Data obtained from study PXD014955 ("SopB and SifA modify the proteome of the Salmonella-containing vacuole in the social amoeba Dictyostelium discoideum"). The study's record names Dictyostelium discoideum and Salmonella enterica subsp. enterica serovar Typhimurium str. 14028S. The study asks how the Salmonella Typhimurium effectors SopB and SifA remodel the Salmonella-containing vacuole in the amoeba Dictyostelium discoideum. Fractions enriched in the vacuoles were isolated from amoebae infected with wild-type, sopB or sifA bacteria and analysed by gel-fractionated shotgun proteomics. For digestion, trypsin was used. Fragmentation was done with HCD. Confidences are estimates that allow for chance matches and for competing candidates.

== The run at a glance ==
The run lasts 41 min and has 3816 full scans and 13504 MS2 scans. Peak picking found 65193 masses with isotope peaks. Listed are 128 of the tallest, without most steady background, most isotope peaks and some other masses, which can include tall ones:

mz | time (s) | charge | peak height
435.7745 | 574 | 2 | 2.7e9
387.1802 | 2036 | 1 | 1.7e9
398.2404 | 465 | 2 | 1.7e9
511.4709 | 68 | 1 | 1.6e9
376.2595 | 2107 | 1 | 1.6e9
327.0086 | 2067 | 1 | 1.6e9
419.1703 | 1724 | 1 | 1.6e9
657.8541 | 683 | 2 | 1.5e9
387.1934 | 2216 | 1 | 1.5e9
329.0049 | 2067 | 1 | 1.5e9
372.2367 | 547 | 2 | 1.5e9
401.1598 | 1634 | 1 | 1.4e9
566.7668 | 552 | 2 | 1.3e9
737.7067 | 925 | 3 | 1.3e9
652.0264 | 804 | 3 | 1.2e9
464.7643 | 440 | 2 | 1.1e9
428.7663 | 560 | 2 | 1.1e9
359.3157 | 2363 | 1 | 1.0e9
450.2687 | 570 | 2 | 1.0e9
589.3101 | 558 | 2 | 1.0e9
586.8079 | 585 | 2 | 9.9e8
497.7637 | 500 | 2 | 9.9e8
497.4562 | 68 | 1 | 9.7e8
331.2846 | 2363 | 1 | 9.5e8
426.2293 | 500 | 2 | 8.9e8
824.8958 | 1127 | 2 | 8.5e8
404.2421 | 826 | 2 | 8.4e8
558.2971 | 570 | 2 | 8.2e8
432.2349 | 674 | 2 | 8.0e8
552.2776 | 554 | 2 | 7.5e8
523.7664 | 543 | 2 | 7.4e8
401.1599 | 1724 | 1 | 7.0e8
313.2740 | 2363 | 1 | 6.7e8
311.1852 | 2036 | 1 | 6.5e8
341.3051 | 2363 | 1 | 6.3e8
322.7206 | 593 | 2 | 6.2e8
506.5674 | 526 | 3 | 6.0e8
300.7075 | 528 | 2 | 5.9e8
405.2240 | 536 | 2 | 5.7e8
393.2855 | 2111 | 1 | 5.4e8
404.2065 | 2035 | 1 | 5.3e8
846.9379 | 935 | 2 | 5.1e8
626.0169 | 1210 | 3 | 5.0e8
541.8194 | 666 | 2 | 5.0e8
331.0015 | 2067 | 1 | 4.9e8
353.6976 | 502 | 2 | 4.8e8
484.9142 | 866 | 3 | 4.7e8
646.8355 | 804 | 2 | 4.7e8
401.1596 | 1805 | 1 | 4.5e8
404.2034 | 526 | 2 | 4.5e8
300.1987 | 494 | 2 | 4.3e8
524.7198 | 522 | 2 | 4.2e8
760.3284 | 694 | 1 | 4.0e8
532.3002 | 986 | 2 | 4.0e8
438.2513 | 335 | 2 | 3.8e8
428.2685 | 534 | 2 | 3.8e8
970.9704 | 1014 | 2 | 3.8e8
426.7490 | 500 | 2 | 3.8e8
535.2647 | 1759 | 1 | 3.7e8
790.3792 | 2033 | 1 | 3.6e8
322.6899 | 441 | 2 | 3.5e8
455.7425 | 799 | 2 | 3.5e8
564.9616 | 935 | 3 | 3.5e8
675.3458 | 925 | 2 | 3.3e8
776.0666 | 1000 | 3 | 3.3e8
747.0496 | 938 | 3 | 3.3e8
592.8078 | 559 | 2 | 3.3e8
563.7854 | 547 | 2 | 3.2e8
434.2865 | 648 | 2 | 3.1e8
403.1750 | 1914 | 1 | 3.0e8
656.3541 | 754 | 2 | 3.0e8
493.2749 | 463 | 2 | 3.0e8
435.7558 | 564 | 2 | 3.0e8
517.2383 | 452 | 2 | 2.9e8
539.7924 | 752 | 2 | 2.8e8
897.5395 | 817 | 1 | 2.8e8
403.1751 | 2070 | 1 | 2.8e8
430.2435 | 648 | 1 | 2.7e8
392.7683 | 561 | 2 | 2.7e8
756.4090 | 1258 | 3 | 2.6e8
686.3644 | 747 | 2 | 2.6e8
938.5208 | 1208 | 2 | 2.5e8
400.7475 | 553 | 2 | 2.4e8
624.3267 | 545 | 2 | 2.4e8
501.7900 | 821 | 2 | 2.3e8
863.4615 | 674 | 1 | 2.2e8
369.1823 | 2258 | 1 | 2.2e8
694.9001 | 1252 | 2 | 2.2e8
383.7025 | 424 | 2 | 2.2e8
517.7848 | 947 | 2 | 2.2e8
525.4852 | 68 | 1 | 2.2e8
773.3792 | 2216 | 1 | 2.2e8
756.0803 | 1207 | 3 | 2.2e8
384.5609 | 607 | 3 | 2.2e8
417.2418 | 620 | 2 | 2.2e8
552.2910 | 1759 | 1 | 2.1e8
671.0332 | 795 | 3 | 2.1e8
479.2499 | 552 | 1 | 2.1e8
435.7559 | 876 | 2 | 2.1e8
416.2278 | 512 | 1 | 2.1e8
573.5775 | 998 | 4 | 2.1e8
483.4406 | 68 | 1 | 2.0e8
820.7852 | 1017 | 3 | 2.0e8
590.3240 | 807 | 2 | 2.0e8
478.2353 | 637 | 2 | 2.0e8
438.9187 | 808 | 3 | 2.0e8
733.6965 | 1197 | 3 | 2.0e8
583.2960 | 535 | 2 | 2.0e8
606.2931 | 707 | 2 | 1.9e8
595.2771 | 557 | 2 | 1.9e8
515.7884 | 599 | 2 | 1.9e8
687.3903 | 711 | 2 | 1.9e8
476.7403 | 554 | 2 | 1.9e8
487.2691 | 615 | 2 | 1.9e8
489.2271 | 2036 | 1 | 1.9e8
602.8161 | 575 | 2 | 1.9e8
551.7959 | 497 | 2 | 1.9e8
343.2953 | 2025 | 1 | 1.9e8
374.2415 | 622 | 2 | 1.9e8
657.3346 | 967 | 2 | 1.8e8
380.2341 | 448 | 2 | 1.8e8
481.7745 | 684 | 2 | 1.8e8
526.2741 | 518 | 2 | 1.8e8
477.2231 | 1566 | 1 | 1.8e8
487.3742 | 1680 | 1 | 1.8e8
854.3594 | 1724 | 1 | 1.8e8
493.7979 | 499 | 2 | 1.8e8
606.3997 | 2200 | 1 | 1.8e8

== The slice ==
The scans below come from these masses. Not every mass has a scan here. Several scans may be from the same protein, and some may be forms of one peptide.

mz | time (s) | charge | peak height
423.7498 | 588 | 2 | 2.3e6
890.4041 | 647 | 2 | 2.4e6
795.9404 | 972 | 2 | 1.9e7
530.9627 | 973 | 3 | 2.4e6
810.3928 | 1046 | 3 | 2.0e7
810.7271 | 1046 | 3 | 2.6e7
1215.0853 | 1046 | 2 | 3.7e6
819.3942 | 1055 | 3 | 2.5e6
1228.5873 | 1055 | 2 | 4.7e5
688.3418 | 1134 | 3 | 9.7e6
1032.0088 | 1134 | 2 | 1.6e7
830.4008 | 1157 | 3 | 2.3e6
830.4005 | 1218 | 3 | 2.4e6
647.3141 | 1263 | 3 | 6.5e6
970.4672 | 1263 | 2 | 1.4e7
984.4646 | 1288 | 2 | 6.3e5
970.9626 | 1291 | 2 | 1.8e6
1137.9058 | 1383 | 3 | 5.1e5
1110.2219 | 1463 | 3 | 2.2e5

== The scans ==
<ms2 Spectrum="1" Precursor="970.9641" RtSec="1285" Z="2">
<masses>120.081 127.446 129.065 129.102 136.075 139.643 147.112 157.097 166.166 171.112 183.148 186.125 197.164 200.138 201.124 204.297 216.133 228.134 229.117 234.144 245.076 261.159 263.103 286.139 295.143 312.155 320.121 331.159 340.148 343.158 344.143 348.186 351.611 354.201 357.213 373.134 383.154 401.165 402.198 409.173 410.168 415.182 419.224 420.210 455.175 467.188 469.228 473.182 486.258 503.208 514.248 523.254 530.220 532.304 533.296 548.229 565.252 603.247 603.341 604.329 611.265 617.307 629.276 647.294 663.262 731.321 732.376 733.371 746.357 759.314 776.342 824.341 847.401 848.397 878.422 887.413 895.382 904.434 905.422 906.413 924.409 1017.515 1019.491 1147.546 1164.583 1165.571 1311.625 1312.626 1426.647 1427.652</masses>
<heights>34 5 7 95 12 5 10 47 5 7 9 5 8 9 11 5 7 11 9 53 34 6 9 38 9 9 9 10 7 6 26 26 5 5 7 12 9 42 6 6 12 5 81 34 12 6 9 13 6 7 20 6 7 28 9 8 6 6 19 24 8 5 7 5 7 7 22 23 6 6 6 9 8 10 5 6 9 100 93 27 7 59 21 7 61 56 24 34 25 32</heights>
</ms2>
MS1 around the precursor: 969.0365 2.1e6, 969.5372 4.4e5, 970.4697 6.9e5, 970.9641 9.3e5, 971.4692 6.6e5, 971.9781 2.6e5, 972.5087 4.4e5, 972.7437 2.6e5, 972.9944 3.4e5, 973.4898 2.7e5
Assignments: 147.11 (y1), 234.14 (y2), 348.19 (y3), 419.22 (y4), 532.30 (y5), 603.34 (y6), 904.43 (y9), 1017.52 (y10), 1164.58 (y11), 157.10 (b2), 286.14 (b3), 401.17 (b4), 514.25 (b5), 629.28 (b6), 776.34 (b7), 216.13 (y2-H2O), 331.16 (y3-NH3), 402.20 (y4-NH3), 887.41 (y9-NH3), 383.15 (b4-H2O), 611.27 (b6-H2O), 129.10 (a2), 171.11 (int IG), 201.12 (int VE-CO), 229.12 (int VE), 245.08 (int ED), 261.16 (int FI), 263.10 (int DF), 295.14 (int FF), 344.14 (int VED), 373.13 (int GDEA), 410.17 (int DFF), 415.18 (int IGDE), 523.25 (int LDFF), 120.08 (F immonium)
Best match: GVEDLDFFIGDEAIANSK picked at isotope +1
Confidence in the match: good
Protein: Actin-related protein 3 (arpC, P42528)

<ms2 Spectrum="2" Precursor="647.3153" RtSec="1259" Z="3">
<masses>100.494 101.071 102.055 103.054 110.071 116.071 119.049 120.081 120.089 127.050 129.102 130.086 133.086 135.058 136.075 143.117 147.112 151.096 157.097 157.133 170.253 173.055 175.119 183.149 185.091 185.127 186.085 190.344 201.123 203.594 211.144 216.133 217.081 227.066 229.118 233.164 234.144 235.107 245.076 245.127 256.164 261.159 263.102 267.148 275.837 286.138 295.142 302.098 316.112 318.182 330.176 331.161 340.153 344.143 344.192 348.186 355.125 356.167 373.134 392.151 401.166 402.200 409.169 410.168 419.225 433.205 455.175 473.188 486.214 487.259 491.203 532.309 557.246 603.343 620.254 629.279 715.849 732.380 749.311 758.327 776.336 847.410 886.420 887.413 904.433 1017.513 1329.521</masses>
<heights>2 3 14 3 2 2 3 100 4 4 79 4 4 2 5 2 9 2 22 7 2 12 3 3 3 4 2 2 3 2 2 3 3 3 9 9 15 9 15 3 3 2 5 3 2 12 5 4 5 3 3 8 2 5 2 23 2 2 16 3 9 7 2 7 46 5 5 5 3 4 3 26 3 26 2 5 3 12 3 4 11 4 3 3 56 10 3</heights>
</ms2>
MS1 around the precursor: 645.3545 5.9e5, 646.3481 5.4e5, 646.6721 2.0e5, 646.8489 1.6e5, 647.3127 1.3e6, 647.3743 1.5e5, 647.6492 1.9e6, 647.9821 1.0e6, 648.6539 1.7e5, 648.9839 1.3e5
Assignments: 147.11 (y1), 234.14 (y2), 348.19 (y3), 419.23 (y4), 532.31 (y5), 603.34 (y6), 732.38 (y7), 847.41 (y8), 904.43 (y9), 1017.51 (y10), 157.10 (b2), 286.14 (b3), 401.17 (b4), 629.28 (b6), 776.34 (b7), 130.09 (y1-NH3), 216.13 (y2-H2O), 330.18 (y3-H2O), 331.16 (y3-NH3), 402.20 (y4-NH3), 886.42 (y9-H2O), 887.41 (y9-NH3), 758.33 (b7-H2O), 129.10 (a2), 157.13 (int AI-CO), 173.06 (int GD), 185.13 (int AI), 186.09 (int AN), 201.12 (int VE-CO), 217.08 (int ED-CO), 227.07 (int ED-H2O), 229.12 (int VE), 233.16 (int FI-CO), 235.11 (int DF-CO), 245.08 (int ED), 256.16 (int AIA), 261.16 (int FI), 263.10 (int DF), 267.15 (int FF-CO), 295.14 (int FF), 302.10 (int GDE), 316.11 (int DEA), 318.18 (int FIG), 344.14 (int VED), 373.13 (int GDEA), 410.17 (int DFF), 433.21 (int FIGD), 473.19 (int EDLD), 102.06 (E immonium), 120.08 (F immonium)
Best match: GVEDLDFFIGDEAIANSK
Confidence in the match: firm
Protein: Actin-related protein 3 (arpC, P42528)

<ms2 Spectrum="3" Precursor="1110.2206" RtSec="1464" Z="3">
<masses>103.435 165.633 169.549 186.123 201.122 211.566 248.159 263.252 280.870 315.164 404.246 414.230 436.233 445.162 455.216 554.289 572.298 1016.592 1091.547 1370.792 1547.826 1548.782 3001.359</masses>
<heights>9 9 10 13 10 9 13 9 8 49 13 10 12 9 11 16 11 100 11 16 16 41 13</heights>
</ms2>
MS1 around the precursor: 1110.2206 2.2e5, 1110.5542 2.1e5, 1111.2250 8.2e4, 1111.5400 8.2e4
Assignments: 436.23 (y4), 1016.59 (y10), 1370.79 (y14), 455.22 (int IDPE)
Best match: FTAPLSQC(cam)PSIDPEWNNPTGVPISAVIFGGR picked at isotope +1
Confidence in the match: tentative
Protein: Phosphoenolpyruvate carboxykinase [GTP], mitochondrial (pck2, Q869Z4), if the peptide is right

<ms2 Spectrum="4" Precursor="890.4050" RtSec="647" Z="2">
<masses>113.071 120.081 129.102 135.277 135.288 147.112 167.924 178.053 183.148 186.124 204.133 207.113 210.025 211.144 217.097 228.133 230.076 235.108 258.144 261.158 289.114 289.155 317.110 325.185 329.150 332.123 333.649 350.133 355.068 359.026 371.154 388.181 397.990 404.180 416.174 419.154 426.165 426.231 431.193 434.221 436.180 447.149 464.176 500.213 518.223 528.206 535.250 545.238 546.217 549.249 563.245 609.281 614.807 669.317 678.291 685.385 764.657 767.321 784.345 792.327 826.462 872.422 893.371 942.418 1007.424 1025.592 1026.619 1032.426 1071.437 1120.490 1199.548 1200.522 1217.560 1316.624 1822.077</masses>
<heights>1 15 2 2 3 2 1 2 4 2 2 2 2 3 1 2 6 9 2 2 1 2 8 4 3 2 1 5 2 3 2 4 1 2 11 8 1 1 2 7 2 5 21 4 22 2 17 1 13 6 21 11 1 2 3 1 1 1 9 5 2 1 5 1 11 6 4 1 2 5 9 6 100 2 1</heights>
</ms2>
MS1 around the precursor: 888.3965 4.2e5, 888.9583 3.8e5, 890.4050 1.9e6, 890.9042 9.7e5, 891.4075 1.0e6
Assignments: 147.11 (y1), 434.22 (y4), 549.25 (y5), 678.29 (y6), 792.33 (y7), 893.37 (y8), 1007.42 (y9), 1217.56 (y11), 609.28 (y11++), 1316.62 (y12), 235.11 (b2), 350.13 (b3), 464.18 (b4), 563.25 (b5), 129.10 (y1-H2O), 258.14 (y2-H2O), 1199.55 (y11-H2O), 1200.52 (y11-NH3), 217.10 (b2-H2O), 332.12 (b3-H2O), 447.15 (b4-NH3), 545.24 (b5-H2O), 546.22 (b5-NH3), 207.11 (a2), 436.18 (a4), 535.25 (a5), 183.15 (int PL-CO), 211.14 (int PL), 228.13 (int LN), 230.08 (int DN), 317.11 (int SDN), 325.19 (int PLN), 416.17 (int SDNV), 426.23 (int PLNT), 669.32 (int PLNTNE), 120.08 (F immonium)
Best match: FSDNVPLNTNEDGTEK
Confidence in the match: firm
Protein: Protein YIPF1 homolog (yipf1, Q54TS4)

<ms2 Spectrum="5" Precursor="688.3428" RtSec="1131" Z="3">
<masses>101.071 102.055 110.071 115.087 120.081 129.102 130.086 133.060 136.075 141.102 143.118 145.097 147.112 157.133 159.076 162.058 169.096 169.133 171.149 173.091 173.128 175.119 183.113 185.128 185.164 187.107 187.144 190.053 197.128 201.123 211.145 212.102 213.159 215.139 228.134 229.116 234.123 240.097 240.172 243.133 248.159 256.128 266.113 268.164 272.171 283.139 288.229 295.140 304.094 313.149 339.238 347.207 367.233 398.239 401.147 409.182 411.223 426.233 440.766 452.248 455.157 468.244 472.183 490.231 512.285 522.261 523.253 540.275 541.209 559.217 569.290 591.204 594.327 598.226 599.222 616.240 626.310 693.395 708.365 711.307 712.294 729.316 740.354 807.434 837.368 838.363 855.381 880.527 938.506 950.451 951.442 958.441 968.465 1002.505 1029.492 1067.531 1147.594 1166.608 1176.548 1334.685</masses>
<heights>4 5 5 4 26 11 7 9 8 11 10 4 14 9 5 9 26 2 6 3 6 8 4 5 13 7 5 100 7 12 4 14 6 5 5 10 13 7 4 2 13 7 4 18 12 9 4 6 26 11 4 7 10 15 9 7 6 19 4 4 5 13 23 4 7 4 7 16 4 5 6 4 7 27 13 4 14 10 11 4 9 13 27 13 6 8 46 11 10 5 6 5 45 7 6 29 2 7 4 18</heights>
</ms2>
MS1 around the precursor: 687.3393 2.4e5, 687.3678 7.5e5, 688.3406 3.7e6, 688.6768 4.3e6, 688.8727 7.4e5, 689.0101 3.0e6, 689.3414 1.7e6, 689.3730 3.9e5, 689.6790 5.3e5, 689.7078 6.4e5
Assignments: 147.11 (y1), 248.16 (y2), 411.22 (y3), 468.24 (y4), 569.29 (y5), 626.31 (y6), 740.35 (y7), 855.38 (y8), 968.47 (y9), 1067.53 (y10), 1166.61 (y11), 1334.69 (y13), 190.05 (b1), 304.09 (b2), 401.15 (b3), 472.18 (b4), 559.22 (b5), 616.24 (b6), 729.32 (b7), 129.10 (y1-H2O), 130.09 (y1-NH3), 837.37 (y8-H2O), 838.36 (y8-NH3), 950.45 (y9-H2O), 951.44 (y9-NH3), 240.10 (b2-CH4SO), 455.16 (b4-NH3), 541.21 (b5-H2O), 598.23 (b6-H2O), 711.31 (b7-H2O), 712.29 (b7-NH3), 162.06 (a1), 141.10 (int PA-CO), 159.08 (int AS), 169.10 (int PA), 185.16 (int VI-CO), 201.12 (int ID-CO), 211.15 (int LP), 212.10 (int NP), 213.16 (int VI), 229.12 (int ID), 256.13 (int PAS), 268.16 (int GLP), 283.14 (int NPA), 313.15 (int PASG), 367.23 (int PAVV), 426.23 (int PASGL), 136.08 (Y immonium)
Best match: (ac)-M(ox)NPASGLPAVVIDNGTGYTK
Confidence in the match: firm
Protein: Actin-related protein 3 (arpC, P42528)

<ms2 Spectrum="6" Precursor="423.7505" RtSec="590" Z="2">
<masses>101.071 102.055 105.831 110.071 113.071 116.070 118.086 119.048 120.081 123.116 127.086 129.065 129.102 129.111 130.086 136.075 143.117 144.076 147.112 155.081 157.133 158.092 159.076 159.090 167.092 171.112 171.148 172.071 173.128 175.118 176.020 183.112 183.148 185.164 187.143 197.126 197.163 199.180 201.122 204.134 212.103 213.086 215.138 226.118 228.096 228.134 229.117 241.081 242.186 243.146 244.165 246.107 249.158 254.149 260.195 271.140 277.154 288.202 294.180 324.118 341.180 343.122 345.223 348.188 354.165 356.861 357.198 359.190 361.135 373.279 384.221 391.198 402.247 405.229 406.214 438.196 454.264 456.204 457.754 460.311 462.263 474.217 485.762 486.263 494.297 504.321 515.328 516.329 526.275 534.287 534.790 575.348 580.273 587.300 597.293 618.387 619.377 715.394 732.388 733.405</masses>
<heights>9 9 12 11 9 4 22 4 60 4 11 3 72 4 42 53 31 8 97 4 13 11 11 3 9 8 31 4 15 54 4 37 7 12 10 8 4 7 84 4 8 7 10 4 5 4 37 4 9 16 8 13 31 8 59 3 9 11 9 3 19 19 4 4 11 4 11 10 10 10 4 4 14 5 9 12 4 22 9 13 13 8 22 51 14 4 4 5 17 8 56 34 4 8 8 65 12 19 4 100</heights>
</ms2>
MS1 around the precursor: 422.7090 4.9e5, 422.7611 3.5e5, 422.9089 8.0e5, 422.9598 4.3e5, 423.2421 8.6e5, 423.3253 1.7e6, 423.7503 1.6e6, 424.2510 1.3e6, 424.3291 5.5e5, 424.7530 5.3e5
Assignments: 147.11 (y1), 260.20 (y2), 373.28 (y3), 460.31 (y4), 733.41 (y7), 229.12 (b2), 474.22 (b5), 587.30 (b6), 129.10 (y1-H2O), 130.09 (y1-NH3), 242.19 (y2-H2O), 715.39 (y7-H2O), 456.20 (b5-H2O), 201.12 (a2), 228.10 (int SAS-H2O), 246.11 (int SAS), 359.19 (int SASL), 361.14 (int DSAS)
Best match: IDSASLLK
Confidence in the match: firm
Protein: Mitochondrial outer membrane protein porin (porA, Q01501)

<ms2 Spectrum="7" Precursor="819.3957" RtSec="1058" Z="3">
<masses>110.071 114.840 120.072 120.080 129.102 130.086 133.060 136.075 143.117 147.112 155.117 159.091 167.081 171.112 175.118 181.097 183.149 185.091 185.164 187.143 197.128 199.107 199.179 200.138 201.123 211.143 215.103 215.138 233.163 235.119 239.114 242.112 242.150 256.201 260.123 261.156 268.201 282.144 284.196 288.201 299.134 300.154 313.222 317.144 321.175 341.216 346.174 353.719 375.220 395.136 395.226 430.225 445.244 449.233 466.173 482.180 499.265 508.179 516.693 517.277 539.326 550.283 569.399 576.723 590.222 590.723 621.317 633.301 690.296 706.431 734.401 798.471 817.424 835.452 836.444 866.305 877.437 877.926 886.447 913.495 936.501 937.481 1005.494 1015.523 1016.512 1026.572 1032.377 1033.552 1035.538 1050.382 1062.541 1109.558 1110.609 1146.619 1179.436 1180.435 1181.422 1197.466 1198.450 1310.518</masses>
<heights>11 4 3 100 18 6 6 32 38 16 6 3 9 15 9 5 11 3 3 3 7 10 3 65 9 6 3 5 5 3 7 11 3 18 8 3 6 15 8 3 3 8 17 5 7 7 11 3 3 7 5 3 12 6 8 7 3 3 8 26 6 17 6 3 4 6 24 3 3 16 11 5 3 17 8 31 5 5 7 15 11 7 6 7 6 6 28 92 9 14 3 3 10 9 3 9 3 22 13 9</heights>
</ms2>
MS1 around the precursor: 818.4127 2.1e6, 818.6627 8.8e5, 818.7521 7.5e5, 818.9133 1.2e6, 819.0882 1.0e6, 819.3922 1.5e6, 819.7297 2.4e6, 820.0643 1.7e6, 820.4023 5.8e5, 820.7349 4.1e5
Assignments: 147.11 (y1), 321.18 (y3), 449.23 (y4), 550.28 (y5), 621.32 (y6), 734.40 (y7), 835.45 (y8), 936.50 (y9), 1033.55 (y10), 517.28 (y10++), 395.14 (b3), 466.17 (b4), 866.31 (b8), 1050.38 (b10), 1197.47 (b11), 129.10 (y1-H2O), 130.09 (y1-NH3), 1016.51 (y10-NH3), 1032.38 (b10-H2O), 1180.44 (b11-NH3), 167.08 (int PS-H2O), 171.11 (int PT-CO), 181.10 (int PT-H2O), 183.15 (int IP-CO), 185.09 (int PS), 187.14 (int TI-CO), 197.13 (int TI-H2O), 199.11 (int PT), 211.14 (int IP), 215.14 (int TI), 282.14 (int PTT-H2O), 299.13 (int TQS-H2O), 300.15 (int PTT), 317.14 (int TQS), 445.24 (int PSFI), 120.08 (F immonium), 136.08 (Y immonium)
Best match: (carb)-MGYAGNNDPSFIIPTTIATQSSK
Confidence in the match: good
Protein: Actin-related protein 3 (arpC, P42528)

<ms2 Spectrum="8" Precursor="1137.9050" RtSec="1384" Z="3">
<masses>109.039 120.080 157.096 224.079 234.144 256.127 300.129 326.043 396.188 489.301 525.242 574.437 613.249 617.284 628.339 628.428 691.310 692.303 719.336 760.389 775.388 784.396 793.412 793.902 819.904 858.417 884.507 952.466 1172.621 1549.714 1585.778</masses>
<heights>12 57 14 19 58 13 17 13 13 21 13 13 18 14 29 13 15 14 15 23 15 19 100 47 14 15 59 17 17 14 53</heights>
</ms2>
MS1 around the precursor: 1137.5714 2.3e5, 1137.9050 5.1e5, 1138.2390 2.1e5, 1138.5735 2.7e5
Assignments: 234.14 (y2), 489.30 (y5), 884.51 (y9), 1172.62 (y12), 793.41 (y17++), 300.13 (b3), 760.39 (b7), 784.40 (y17-H2O++), 396.19 (b4-NH3), 157.10 (int GV), 256.13 (int PGT), 120.08 (F immonium)
Best match: NGQLYAINPEFGFFGVAPGTSASSNPNALAAISK picked at isotope +1
Confidence in the match: tentative
Protein: Phosphoenolpyruvate carboxykinase [GTP], mitochondrial (pck2, Q869Z4), if the peptide is right

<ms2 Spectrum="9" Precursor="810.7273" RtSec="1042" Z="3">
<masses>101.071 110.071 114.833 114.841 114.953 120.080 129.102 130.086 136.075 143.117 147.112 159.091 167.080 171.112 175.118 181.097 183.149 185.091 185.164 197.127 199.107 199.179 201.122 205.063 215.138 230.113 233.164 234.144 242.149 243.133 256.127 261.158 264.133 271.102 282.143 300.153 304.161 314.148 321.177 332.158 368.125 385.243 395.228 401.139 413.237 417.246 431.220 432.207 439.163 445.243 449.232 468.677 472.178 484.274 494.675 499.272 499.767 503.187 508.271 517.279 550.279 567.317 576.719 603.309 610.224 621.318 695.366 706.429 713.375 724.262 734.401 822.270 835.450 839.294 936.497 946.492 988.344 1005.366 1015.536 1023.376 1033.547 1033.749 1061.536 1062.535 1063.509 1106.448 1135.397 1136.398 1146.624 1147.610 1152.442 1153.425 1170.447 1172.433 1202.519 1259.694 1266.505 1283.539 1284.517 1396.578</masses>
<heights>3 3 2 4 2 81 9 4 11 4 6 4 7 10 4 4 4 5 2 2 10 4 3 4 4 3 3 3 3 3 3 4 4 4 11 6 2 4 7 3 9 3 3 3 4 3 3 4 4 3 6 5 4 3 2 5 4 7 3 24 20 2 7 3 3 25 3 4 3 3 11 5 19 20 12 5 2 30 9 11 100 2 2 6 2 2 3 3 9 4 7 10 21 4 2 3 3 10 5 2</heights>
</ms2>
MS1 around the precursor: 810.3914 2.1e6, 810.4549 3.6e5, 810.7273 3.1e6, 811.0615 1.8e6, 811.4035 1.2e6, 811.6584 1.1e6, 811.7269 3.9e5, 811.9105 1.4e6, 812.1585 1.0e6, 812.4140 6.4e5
Assignments: 147.11 (y1), 234.14 (y2), 321.18 (y3), 449.23 (y4), 550.28 (y5), 621.32 (y6), 734.40 (y7), 835.45 (y8), 936.50 (y9), 1033.55 (y10), 517.28 (y10++), 1146.62 (y11), 205.06 (b2), 368.13 (b3), 439.16 (b4), 610.22 (b6), 724.26 (b7), 839.29 (b8), 1023.38 (b10), 1170.45 (b11), 1283.54 (b12), 129.10 (y1-H2O), 130.09 (y1-NH3), 431.22 (y4-H2O), 432.21 (y4-NH3), 603.31 (y6-H2O), 1015.54 (y10-H2O), 508.27 (y10-H2O++), 822.27 (b8-NH3), 1005.37 (b10-H2O), 1106.45 (b11-CH4SO), 1152.44 (b11-H2O), 1153.43 (b11-NH3), 1266.51 (b12-NH3), 167.08 (int PS-H2O), 171.11 (int PT-CO), 181.10 (int PT-H2O), 185.09 (int PS), 197.13 (int TI-H2O), 199.11 (int PT), 215.14 (int TI), 230.11 (int TQ), 233.16 (int FI-CO), 261.16 (int FI), 282.14 (int PTT-H2O), 300.15 (int PTT), 314.15 (int PSF-H2O), 332.16 (int PSF), 401.14 (int GNND), 413.24 (int IPTT), 445.24 (int PSFI), 484.27 (int PTTIA), 101.07 (Q immonium), 120.08 (F immonium), 136.08 (Y immonium)
Best match: M(ox)GYAGNNDPSFIIPTTIATQSSK picked at isotope +1
Confidence in the match: firm
Protein: Actin-related protein 3 (arpC, P42528)

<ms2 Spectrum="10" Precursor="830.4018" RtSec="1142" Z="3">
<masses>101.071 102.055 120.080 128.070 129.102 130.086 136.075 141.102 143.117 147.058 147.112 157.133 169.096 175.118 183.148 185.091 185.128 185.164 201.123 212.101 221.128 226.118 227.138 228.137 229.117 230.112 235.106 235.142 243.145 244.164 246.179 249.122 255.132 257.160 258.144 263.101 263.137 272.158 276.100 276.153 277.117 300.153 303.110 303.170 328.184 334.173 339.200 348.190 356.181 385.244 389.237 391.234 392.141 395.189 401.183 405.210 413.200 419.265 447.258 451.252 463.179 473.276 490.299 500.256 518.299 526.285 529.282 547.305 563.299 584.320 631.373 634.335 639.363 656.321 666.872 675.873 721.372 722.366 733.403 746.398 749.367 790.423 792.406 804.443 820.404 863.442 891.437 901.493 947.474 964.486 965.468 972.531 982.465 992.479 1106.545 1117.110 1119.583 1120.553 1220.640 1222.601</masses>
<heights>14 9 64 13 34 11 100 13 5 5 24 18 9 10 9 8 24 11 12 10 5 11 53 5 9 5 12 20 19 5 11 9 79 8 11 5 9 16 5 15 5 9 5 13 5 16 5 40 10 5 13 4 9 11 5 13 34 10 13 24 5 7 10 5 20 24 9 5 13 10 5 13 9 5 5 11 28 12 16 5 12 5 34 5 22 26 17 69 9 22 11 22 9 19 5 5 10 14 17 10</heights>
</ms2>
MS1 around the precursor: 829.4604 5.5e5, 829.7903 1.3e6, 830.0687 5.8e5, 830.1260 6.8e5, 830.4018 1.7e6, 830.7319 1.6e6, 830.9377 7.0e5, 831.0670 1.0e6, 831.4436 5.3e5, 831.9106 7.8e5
Assignments: 147.11 (y1), 276.15 (y2), 389.24 (y3), 185.13 (b2), 348.19 (b3), 447.26 (b4), 518.30 (b5), 631.37 (b6), 746.40 (b7), 1222.60 (b11), 129.10 (y1-H2O), 130.09 (y1-NH3), 258.14 (y2-H2O), 157.13 (a2), 419.27 (a4), 490.30 (a5), 212.10 (int AAS-H2O), 230.11 (int AAS), 300.15 (int ALD), 334.17 (int AYV), 392.14 (int DFE), 405.21 (int AYVA), 463.18 (int DFEA), 101.07 (Q immonium), 102.06 (E immonium), 120.08 (F immonium), 136.08 (Y immonium)
Best match: LAYVALDFEAEM(ox)QTAASSPSLEK picked at isotope +2
Confidence in the match: fair
Competing matches: LAYVALDFEAEM(ox)Q(deam)TAASSPSLEK picked at isotope +1 - speculative
The extra dalton could be deamidation or an isotope peak.
Protein: Putative actin-24 (act24, Q54HF1)

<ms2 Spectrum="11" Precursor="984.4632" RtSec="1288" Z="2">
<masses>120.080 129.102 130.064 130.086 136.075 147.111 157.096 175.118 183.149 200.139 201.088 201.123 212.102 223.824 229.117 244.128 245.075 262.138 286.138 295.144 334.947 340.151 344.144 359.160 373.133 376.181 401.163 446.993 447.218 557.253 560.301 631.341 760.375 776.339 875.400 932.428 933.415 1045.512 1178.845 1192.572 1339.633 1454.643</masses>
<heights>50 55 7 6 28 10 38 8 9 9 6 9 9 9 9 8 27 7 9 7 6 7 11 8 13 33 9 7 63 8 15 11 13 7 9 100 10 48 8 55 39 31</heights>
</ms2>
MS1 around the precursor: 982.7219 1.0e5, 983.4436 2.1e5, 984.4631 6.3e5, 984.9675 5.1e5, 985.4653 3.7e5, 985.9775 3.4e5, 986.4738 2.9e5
Relative to scan 2, this peptide measures about 27.99 Da heavier. Recurring here: that scan's b2, b3, b4, b7 and y1. Shifted by that mass: that scan's y2 to 262.14, y3 to 376.18, y4 to 447.22, y5 to 560.30, y6 to 631.34.
Assignments: 147.11 (y1), 262.14 (y2), 376.18 (y3), 447.22 (y4), 560.30 (y5), 631.34 (y6), 760.38 (y7), 875.40 (y8), 932.43 (y9), 1045.51 (y10), 1192.57 (y11), 1339.63 (y12), 157.10 (b2), 286.14 (b3), 401.16 (b4), 776.34 (b7), 130.09 (y1-NH3), 244.13 (y2-H2O), 129.10 (a2), 201.09 (int EA), 201.12 (int VE-CO), 229.12 (int VE), 245.08 (int ED), 295.14 (int FF), 344.14 (int VED), 373.13 (int GDEA), 120.08 (F immonium)
Best match: GVEDLDFFIGDEAIANS(fo)K
Confidence in the match: good
Protein: Actin-related protein 3 (arpC, P42528)

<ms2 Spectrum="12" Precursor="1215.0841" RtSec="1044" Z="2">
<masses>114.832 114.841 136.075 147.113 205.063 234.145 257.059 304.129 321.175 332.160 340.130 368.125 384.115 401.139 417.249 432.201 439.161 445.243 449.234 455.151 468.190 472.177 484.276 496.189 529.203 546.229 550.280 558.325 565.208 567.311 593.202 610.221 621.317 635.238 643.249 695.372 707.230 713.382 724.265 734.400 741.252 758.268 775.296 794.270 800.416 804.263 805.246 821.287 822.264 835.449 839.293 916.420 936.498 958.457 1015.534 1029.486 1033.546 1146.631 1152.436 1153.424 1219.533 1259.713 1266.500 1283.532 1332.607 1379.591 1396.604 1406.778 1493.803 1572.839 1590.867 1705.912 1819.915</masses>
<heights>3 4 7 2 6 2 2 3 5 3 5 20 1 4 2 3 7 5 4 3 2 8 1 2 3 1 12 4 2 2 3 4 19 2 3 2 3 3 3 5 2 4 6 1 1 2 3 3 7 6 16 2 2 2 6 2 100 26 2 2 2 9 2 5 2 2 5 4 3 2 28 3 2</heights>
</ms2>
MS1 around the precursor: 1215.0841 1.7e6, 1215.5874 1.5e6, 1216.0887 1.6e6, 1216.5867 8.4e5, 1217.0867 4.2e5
Against scan 7, the neutral mass is about 27.01 Da lighter. Shared peaks include that scan's y3, y4, y5, y6, y7, y8, y9 and y10. Shifted by that mass: that scan's b3 to 368.13, b4 to 439.16, b8 to 839.29.
Assignments: 147.11 (y1), 234.15 (y2), 321.18 (y3), 449.23 (y4), 550.28 (y5), 621.32 (y6), 734.40 (y7), 835.45 (y8), 936.50 (y9), 1033.55 (y10), 1146.63 (y11), 1259.71 (y12), 1406.78 (y13), 1493.80 (y14), 1590.87 (y15), 1705.91 (y16), 1819.92 (y17), 205.06 (b2), 368.13 (b3), 439.16 (b4), 496.19 (b5), 610.22 (b6), 724.27 (b7), 839.29 (b8), 1283.53 (b12), 1396.60 (b13), 432.20 (y4-NH3), 1015.53 (y10-H2O), 695.37 (y13-NH3++), 1572.84 (y15-H2O), 304.13 (b3-CH4SO), 546.23 (b6-CH4SO), 593.20 (b6-NH3), 775.30 (b8-CH4SO), 821.29 (b8-H2O), 822.26 (b8-NH3), 1152.44 (b11-H2O), 1153.42 (b11-NH3), 1219.53 (b12-CH4SO), 1266.50 (b12-NH3), 1332.61 (b13-CH4SO), 1379.59 (b13-NH3), 340.13 (a3), 468.19 (a5), 332.16 (int PSF), 401.14 (int GNND), 445.24 (int PSFI), 484.28 (int PTTIA), 558.33 (int PSFII), 136.08 (Y immonium)
Best match: M(ox)GYAGNNDPSFIIPTTIATQSSK
Confidence in the match: firm
Protein: Actin-related protein 3 (arpC, P42528)

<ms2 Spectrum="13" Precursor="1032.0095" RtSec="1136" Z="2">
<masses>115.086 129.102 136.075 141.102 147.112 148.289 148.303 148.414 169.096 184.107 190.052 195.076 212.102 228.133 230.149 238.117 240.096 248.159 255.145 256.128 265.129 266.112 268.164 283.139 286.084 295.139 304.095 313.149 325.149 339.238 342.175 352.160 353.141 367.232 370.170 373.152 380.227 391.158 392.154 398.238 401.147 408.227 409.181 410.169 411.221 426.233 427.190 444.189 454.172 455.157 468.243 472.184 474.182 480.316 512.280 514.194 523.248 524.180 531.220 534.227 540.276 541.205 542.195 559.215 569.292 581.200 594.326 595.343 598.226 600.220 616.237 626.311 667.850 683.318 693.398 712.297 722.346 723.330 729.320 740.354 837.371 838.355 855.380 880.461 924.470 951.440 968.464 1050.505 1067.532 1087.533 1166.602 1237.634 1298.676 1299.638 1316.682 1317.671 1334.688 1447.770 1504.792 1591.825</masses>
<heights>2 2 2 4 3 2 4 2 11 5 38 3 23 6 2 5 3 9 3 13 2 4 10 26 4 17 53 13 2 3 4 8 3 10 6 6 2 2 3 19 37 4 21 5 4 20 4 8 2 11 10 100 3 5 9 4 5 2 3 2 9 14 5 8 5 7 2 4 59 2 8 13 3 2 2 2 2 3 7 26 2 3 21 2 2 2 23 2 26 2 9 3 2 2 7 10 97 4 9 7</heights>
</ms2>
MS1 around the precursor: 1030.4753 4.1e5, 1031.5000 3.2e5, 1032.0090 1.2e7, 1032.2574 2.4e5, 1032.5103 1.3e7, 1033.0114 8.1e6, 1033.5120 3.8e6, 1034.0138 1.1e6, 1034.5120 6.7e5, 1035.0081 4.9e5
Same neutral mass as scan 5, at another charge and at about the same time. Recurring here: scan 5's y5, y6, y7, y8, y9, y10, y11 and y13.
Assignments: 147.11 (y1), 248.16 (y2), 411.22 (y3), 468.24 (y4), 569.29 (y5), 626.31 (y6), 740.35 (y7), 855.38 (y8), 968.46 (y9), 1067.53 (y10), 1166.60 (y11), 1237.63 (y12), 1334.69 (y13), 667.85 (y13++), 1447.77 (y14), 1504.79 (y15), 1591.83 (y16), 880.46 (y18++), 190.05 (b1), 304.10 (b2), 401.15 (b3), 472.18 (b4), 559.22 (b5), 616.24 (b6), 729.32 (b7), 129.10 (y1-H2O), 230.15 (y2-H2O), 722.35 (y7-H2O), 723.33 (y7-NH3), 837.37 (y8-H2O), 838.36 (y8-NH3), 951.44 (y9-NH3), 1050.51 (y10-NH3), 1316.68 (y13-H2O), 1317.67 (y13-NH3), 240.10 (b2-CH4SO), 286.08 (b2-H2O), 454.17 (b4-H2O), 455.16 (b4-NH3), 541.21 (b5-H2O), 542.20 (b5-NH3), 598.23 (b6-H2O), 712.30 (b7-NH3), 373.15 (a3), 444.19 (a4), 531.22 (a5), 141.10 (int PA-CO), 169.10 (int PA), 184.11 (int NP-CO), 212.10 (int NP), 238.12 (int PAS-H2O), 256.13 (int PAS), 268.16 (int GLP), 283.14 (int NPA), 313.15 (int PASG), 367.23 (int PAVV), 370.17 (int NPAS), 426.23 (int PASGL), 480.32 (int PAVVI), 595.34 (int PAVVID), 136.08 (Y immonium)
Best match: (ac)-M(ox)NPASGLPAVVIDNGTGYTK
Confidence in the match: firm
Protein: Actin-related protein 3 (arpC, P42528)

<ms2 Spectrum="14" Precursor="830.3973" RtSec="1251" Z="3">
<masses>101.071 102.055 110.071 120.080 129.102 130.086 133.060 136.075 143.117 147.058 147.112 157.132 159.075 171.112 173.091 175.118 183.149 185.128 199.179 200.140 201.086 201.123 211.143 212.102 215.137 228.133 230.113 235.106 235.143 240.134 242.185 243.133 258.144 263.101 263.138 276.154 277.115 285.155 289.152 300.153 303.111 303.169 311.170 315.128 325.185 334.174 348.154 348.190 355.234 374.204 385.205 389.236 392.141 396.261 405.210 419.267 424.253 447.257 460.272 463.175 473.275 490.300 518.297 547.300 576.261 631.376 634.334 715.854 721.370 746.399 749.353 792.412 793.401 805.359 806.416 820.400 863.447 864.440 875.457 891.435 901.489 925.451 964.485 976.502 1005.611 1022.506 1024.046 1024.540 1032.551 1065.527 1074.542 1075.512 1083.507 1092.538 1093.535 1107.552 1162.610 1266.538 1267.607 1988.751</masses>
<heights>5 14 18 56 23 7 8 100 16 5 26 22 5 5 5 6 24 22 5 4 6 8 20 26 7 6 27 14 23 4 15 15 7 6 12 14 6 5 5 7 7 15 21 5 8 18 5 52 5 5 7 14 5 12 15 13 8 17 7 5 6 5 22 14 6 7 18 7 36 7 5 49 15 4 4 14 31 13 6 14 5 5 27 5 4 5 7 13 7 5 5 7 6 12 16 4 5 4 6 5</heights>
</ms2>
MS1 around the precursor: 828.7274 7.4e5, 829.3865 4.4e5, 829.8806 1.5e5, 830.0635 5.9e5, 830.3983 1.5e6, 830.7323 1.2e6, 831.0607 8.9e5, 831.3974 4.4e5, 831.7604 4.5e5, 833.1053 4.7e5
Assignments: 147.11 (y1), 276.15 (y2), 389.24 (y3), 374.20 (y7++), 185.13 (b2), 348.19 (b3), 447.26 (b4), 518.30 (b5), 631.38 (b6), 746.40 (b7), 1022.51 (b9), 1093.54 (b10), 129.10 (y1-H2O), 130.09 (y1-NH3), 258.14 (y2-H2O), 875.46 (b8-H2O), 157.13 (a2), 490.30 (a5), 212.10 (int AAS-H2O), 230.11 (int AAS), 300.15 (int ALD), 334.17 (int AYV), 348.15 (int FEA), 385.21 (int SPSL), 392.14 (int DFE), 405.21 (int AYVA), 102.06 (E immonium), 120.08 (F immonium), 136.08 (Y immonium)
Best match: LAYVALDFEAEM(ox)Q(deam)TAASSPSLEK picked at isotope +1
Confidence in the match: good
Competing matches: LAYVALDFEAEM(ox)QTAASSPSLEK picked at isotope +2 - speculative
The extra dalton could be deamidation or an isotope peak.
Protein: Putative actin-24 (act24, Q54HF1)

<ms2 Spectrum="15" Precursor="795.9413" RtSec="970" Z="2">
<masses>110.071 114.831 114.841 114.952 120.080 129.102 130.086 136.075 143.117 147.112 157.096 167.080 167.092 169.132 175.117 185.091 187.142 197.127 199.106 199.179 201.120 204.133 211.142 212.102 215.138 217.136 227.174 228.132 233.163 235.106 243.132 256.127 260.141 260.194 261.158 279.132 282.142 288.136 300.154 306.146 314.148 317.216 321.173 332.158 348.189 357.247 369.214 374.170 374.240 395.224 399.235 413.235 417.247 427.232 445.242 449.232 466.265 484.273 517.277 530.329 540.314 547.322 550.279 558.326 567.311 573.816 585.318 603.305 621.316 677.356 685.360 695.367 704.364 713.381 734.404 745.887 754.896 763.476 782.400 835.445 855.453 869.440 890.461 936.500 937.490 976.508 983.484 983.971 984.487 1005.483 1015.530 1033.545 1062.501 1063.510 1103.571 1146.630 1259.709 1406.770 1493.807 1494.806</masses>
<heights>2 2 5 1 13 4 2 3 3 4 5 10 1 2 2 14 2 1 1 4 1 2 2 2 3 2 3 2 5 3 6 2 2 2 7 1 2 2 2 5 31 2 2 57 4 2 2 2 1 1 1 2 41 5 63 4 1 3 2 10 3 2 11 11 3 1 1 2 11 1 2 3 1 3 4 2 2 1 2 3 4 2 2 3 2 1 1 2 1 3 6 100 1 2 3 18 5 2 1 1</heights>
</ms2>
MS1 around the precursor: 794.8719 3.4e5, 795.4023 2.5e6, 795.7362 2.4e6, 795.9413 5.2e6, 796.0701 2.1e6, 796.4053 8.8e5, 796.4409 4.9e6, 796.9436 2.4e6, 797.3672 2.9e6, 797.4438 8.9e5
Compared with scan 12, the neutral mass is about 838.29 Da lighter. Recurring here: scan 12's y7, y8, y9, y10, y11, y12, y13 and y14. Shifted by that mass: that scan's b12 to 445.24 (b4 here), b13 to 558.33 (b5 here).
Assignments: 147.11 (y1), 321.17 (y3), 449.23 (y4), 550.28 (y5), 621.32 (y6), 734.40 (y7), 835.45 (y8), 936.50 (y9), 1033.55 (y10), 517.28 (y10++), 1146.63 (y11), 573.82 (y11++), 1259.71 (y12), 1406.77 (y13), 1493.81 (y14), 185.09 (b2), 332.16 (b3), 445.24 (b4), 558.33 (b5), 129.10 (y1-H2O), 130.09 (y1-NH3), 603.31 (y6-H2O), 1015.53 (y10-H2O), 167.08 (b2-H2O), 314.15 (b3-H2O), 427.23 (b4-H2O), 540.31 (b5-H2O), 157.10 (a2), 417.25 (a4), 530.33 (a5), 187.14 (int TI-CO), 197.13 (int TI-H2O), 199.11 (int PT), 199.18 (int II-CO), 211.14 (int IP), 215.14 (int TI), 227.17 (int II), 233.16 (int FI-CO), 235.11 (int SF), 261.16 (int FI), 282.14 (int PTT-H2O), 300.15 (int PTT), 348.19 (int SFI), 374.24 (int FII), 413.24 (int IPTT), 484.27 (int PTTIA), 585.32 (int PTTIAT), 120.08 (F immonium), 1494.81 (y14 13C)
Best match: PSFIIPTTIATQSSK
Confidence in the match: firm
Protein: Actin-related protein 3 (arpC, P42528)

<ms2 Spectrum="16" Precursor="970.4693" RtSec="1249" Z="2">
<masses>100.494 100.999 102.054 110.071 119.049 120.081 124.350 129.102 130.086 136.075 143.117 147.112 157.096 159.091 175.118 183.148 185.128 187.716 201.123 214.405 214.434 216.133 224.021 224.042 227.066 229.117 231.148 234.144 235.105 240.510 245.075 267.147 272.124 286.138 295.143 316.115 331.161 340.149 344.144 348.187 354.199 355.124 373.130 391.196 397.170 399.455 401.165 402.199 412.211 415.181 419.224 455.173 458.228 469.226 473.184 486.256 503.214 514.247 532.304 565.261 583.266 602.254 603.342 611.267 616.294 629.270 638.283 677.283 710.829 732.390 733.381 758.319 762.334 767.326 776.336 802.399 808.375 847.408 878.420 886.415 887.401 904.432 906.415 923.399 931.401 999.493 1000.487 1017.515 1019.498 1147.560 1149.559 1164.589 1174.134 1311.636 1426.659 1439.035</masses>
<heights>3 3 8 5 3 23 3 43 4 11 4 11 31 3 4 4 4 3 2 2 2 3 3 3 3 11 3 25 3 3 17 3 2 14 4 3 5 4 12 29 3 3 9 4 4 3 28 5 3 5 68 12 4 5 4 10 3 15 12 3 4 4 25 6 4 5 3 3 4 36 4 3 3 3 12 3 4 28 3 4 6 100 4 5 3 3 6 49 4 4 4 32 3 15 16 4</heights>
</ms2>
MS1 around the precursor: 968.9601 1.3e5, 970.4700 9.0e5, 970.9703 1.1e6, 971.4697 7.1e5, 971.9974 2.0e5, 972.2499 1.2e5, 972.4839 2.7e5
The same neutral mass as scan 2, in a different charge state and at about the same time. Shared peaks include scan 2's y3, y4, y5, y6, y7, y8, y9 and y10.
Assignments: 147.11 (y1), 234.14 (y2), 348.19 (y3), 419.22 (y4), 532.30 (y5), 603.34 (y6), 732.39 (y7), 847.41 (y8), 904.43 (y9), 1017.52 (y10), 1164.59 (y11), 1311.64 (y12), 1426.66 (y13), 157.10 (b2), 286.14 (b3), 401.17 (b4), 514.25 (b5), 629.27 (b6), 776.34 (b7), 923.40 (b8), 130.09 (y1-NH3), 216.13 (y2-H2O), 331.16 (y3-NH3), 402.20 (y4-NH3), 886.42 (y9-H2O), 887.40 (y9-NH3), 999.49 (y10-H2O), 1000.49 (y10-NH3), 1147.56 (y11-NH3), 611.27 (b6-H2O), 758.32 (b7-H2O), 129.10 (a2), 486.26 (a5), 185.13 (int AI), 201.12 (int VE-CO), 227.07 (int ED-H2O), 229.12 (int VE), 245.08 (int ED), 267.15 (int FF-CO), 295.14 (int FF), 316.12 (int DEA), 344.14 (int VED), 373.13 (int GDEA), 415.18 (int IGDE), 473.18 (int EDLD), 102.05 (E immonium), 120.08 (F immonium)
Best match: GVEDLDFFIGDEAIANSK
Confidence in the match: firm
Protein: Actin-related protein 3 (arpC, P42528)

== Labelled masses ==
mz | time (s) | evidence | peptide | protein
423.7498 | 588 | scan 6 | IDSASLLK | porA
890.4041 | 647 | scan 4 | FSDNVPLNTNEDGTEK | yipf1
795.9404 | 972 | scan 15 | PSFIIPTTIATQSSK | arpC
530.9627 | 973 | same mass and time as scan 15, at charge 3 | PSFIIPTTIATQSSK | arpC
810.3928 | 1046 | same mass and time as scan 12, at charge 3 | M(ox)GYAGNNDPSFIIPTTIATQSSK | arpC
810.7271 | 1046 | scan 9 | M(ox)GYAGNNDPSFIIPTTIATQSSK picked at isotope +1 | arpC
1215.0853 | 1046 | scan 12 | M(ox)GYAGNNDPSFIIPTTIATQSSK | arpC
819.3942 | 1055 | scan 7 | (carb)-MGYAGNNDPSFIIPTTIATQSSK | arpC
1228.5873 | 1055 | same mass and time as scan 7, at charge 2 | (carb)-MGYAGNNDPSFIIPTTIATQSSK | arpC
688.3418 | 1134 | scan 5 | (ac)-M(ox)NPASGLPAVVIDNGTGYTK | arpC
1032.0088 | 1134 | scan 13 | (ac)-M(ox)NPASGLPAVVIDNGTGYTK | arpC
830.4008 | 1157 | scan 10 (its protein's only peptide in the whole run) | LAYVALDFEAEM(ox)QTAASSPSLEK picked at isotope +2 (uncertain) | act24 (rests on one peptide)
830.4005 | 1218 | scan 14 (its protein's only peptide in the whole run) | LAYVALDFEAEM(ox)Q(deam)TAASSPSLEK picked at isotope +1 | act24 (rests on one peptide)
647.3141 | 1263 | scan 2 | GVEDLDFFIGDEAIANSK | arpC
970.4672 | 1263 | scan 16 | GVEDLDFFIGDEAIANSK | arpC
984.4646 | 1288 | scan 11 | GVEDLDFFIGDEAIANS(fo)K | arpC
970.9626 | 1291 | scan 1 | GVEDLDFFIGDEAIANSK picked at isotope +1 | arpC
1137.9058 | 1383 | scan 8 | NGQLYAINPEFGFFGVAPGTSASSNPNALAAISK picked at isotope +1 (uncertain) | pck2, if the peptide is right
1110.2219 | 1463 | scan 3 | FTAPLSQC(cam)PSIDPEWNNPTGVPISAVIFGGR picked at isotope +1 (uncertain) | pck2, if the peptide is right

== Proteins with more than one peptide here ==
- Scans 1, 2, 5, 7, 9, 11, 12, 13, 15 and 16: 4 peptides of Actin-related protein 3 (arpC, P42528). These scans cover residues 1-43 and 54-71 of its 418 residues.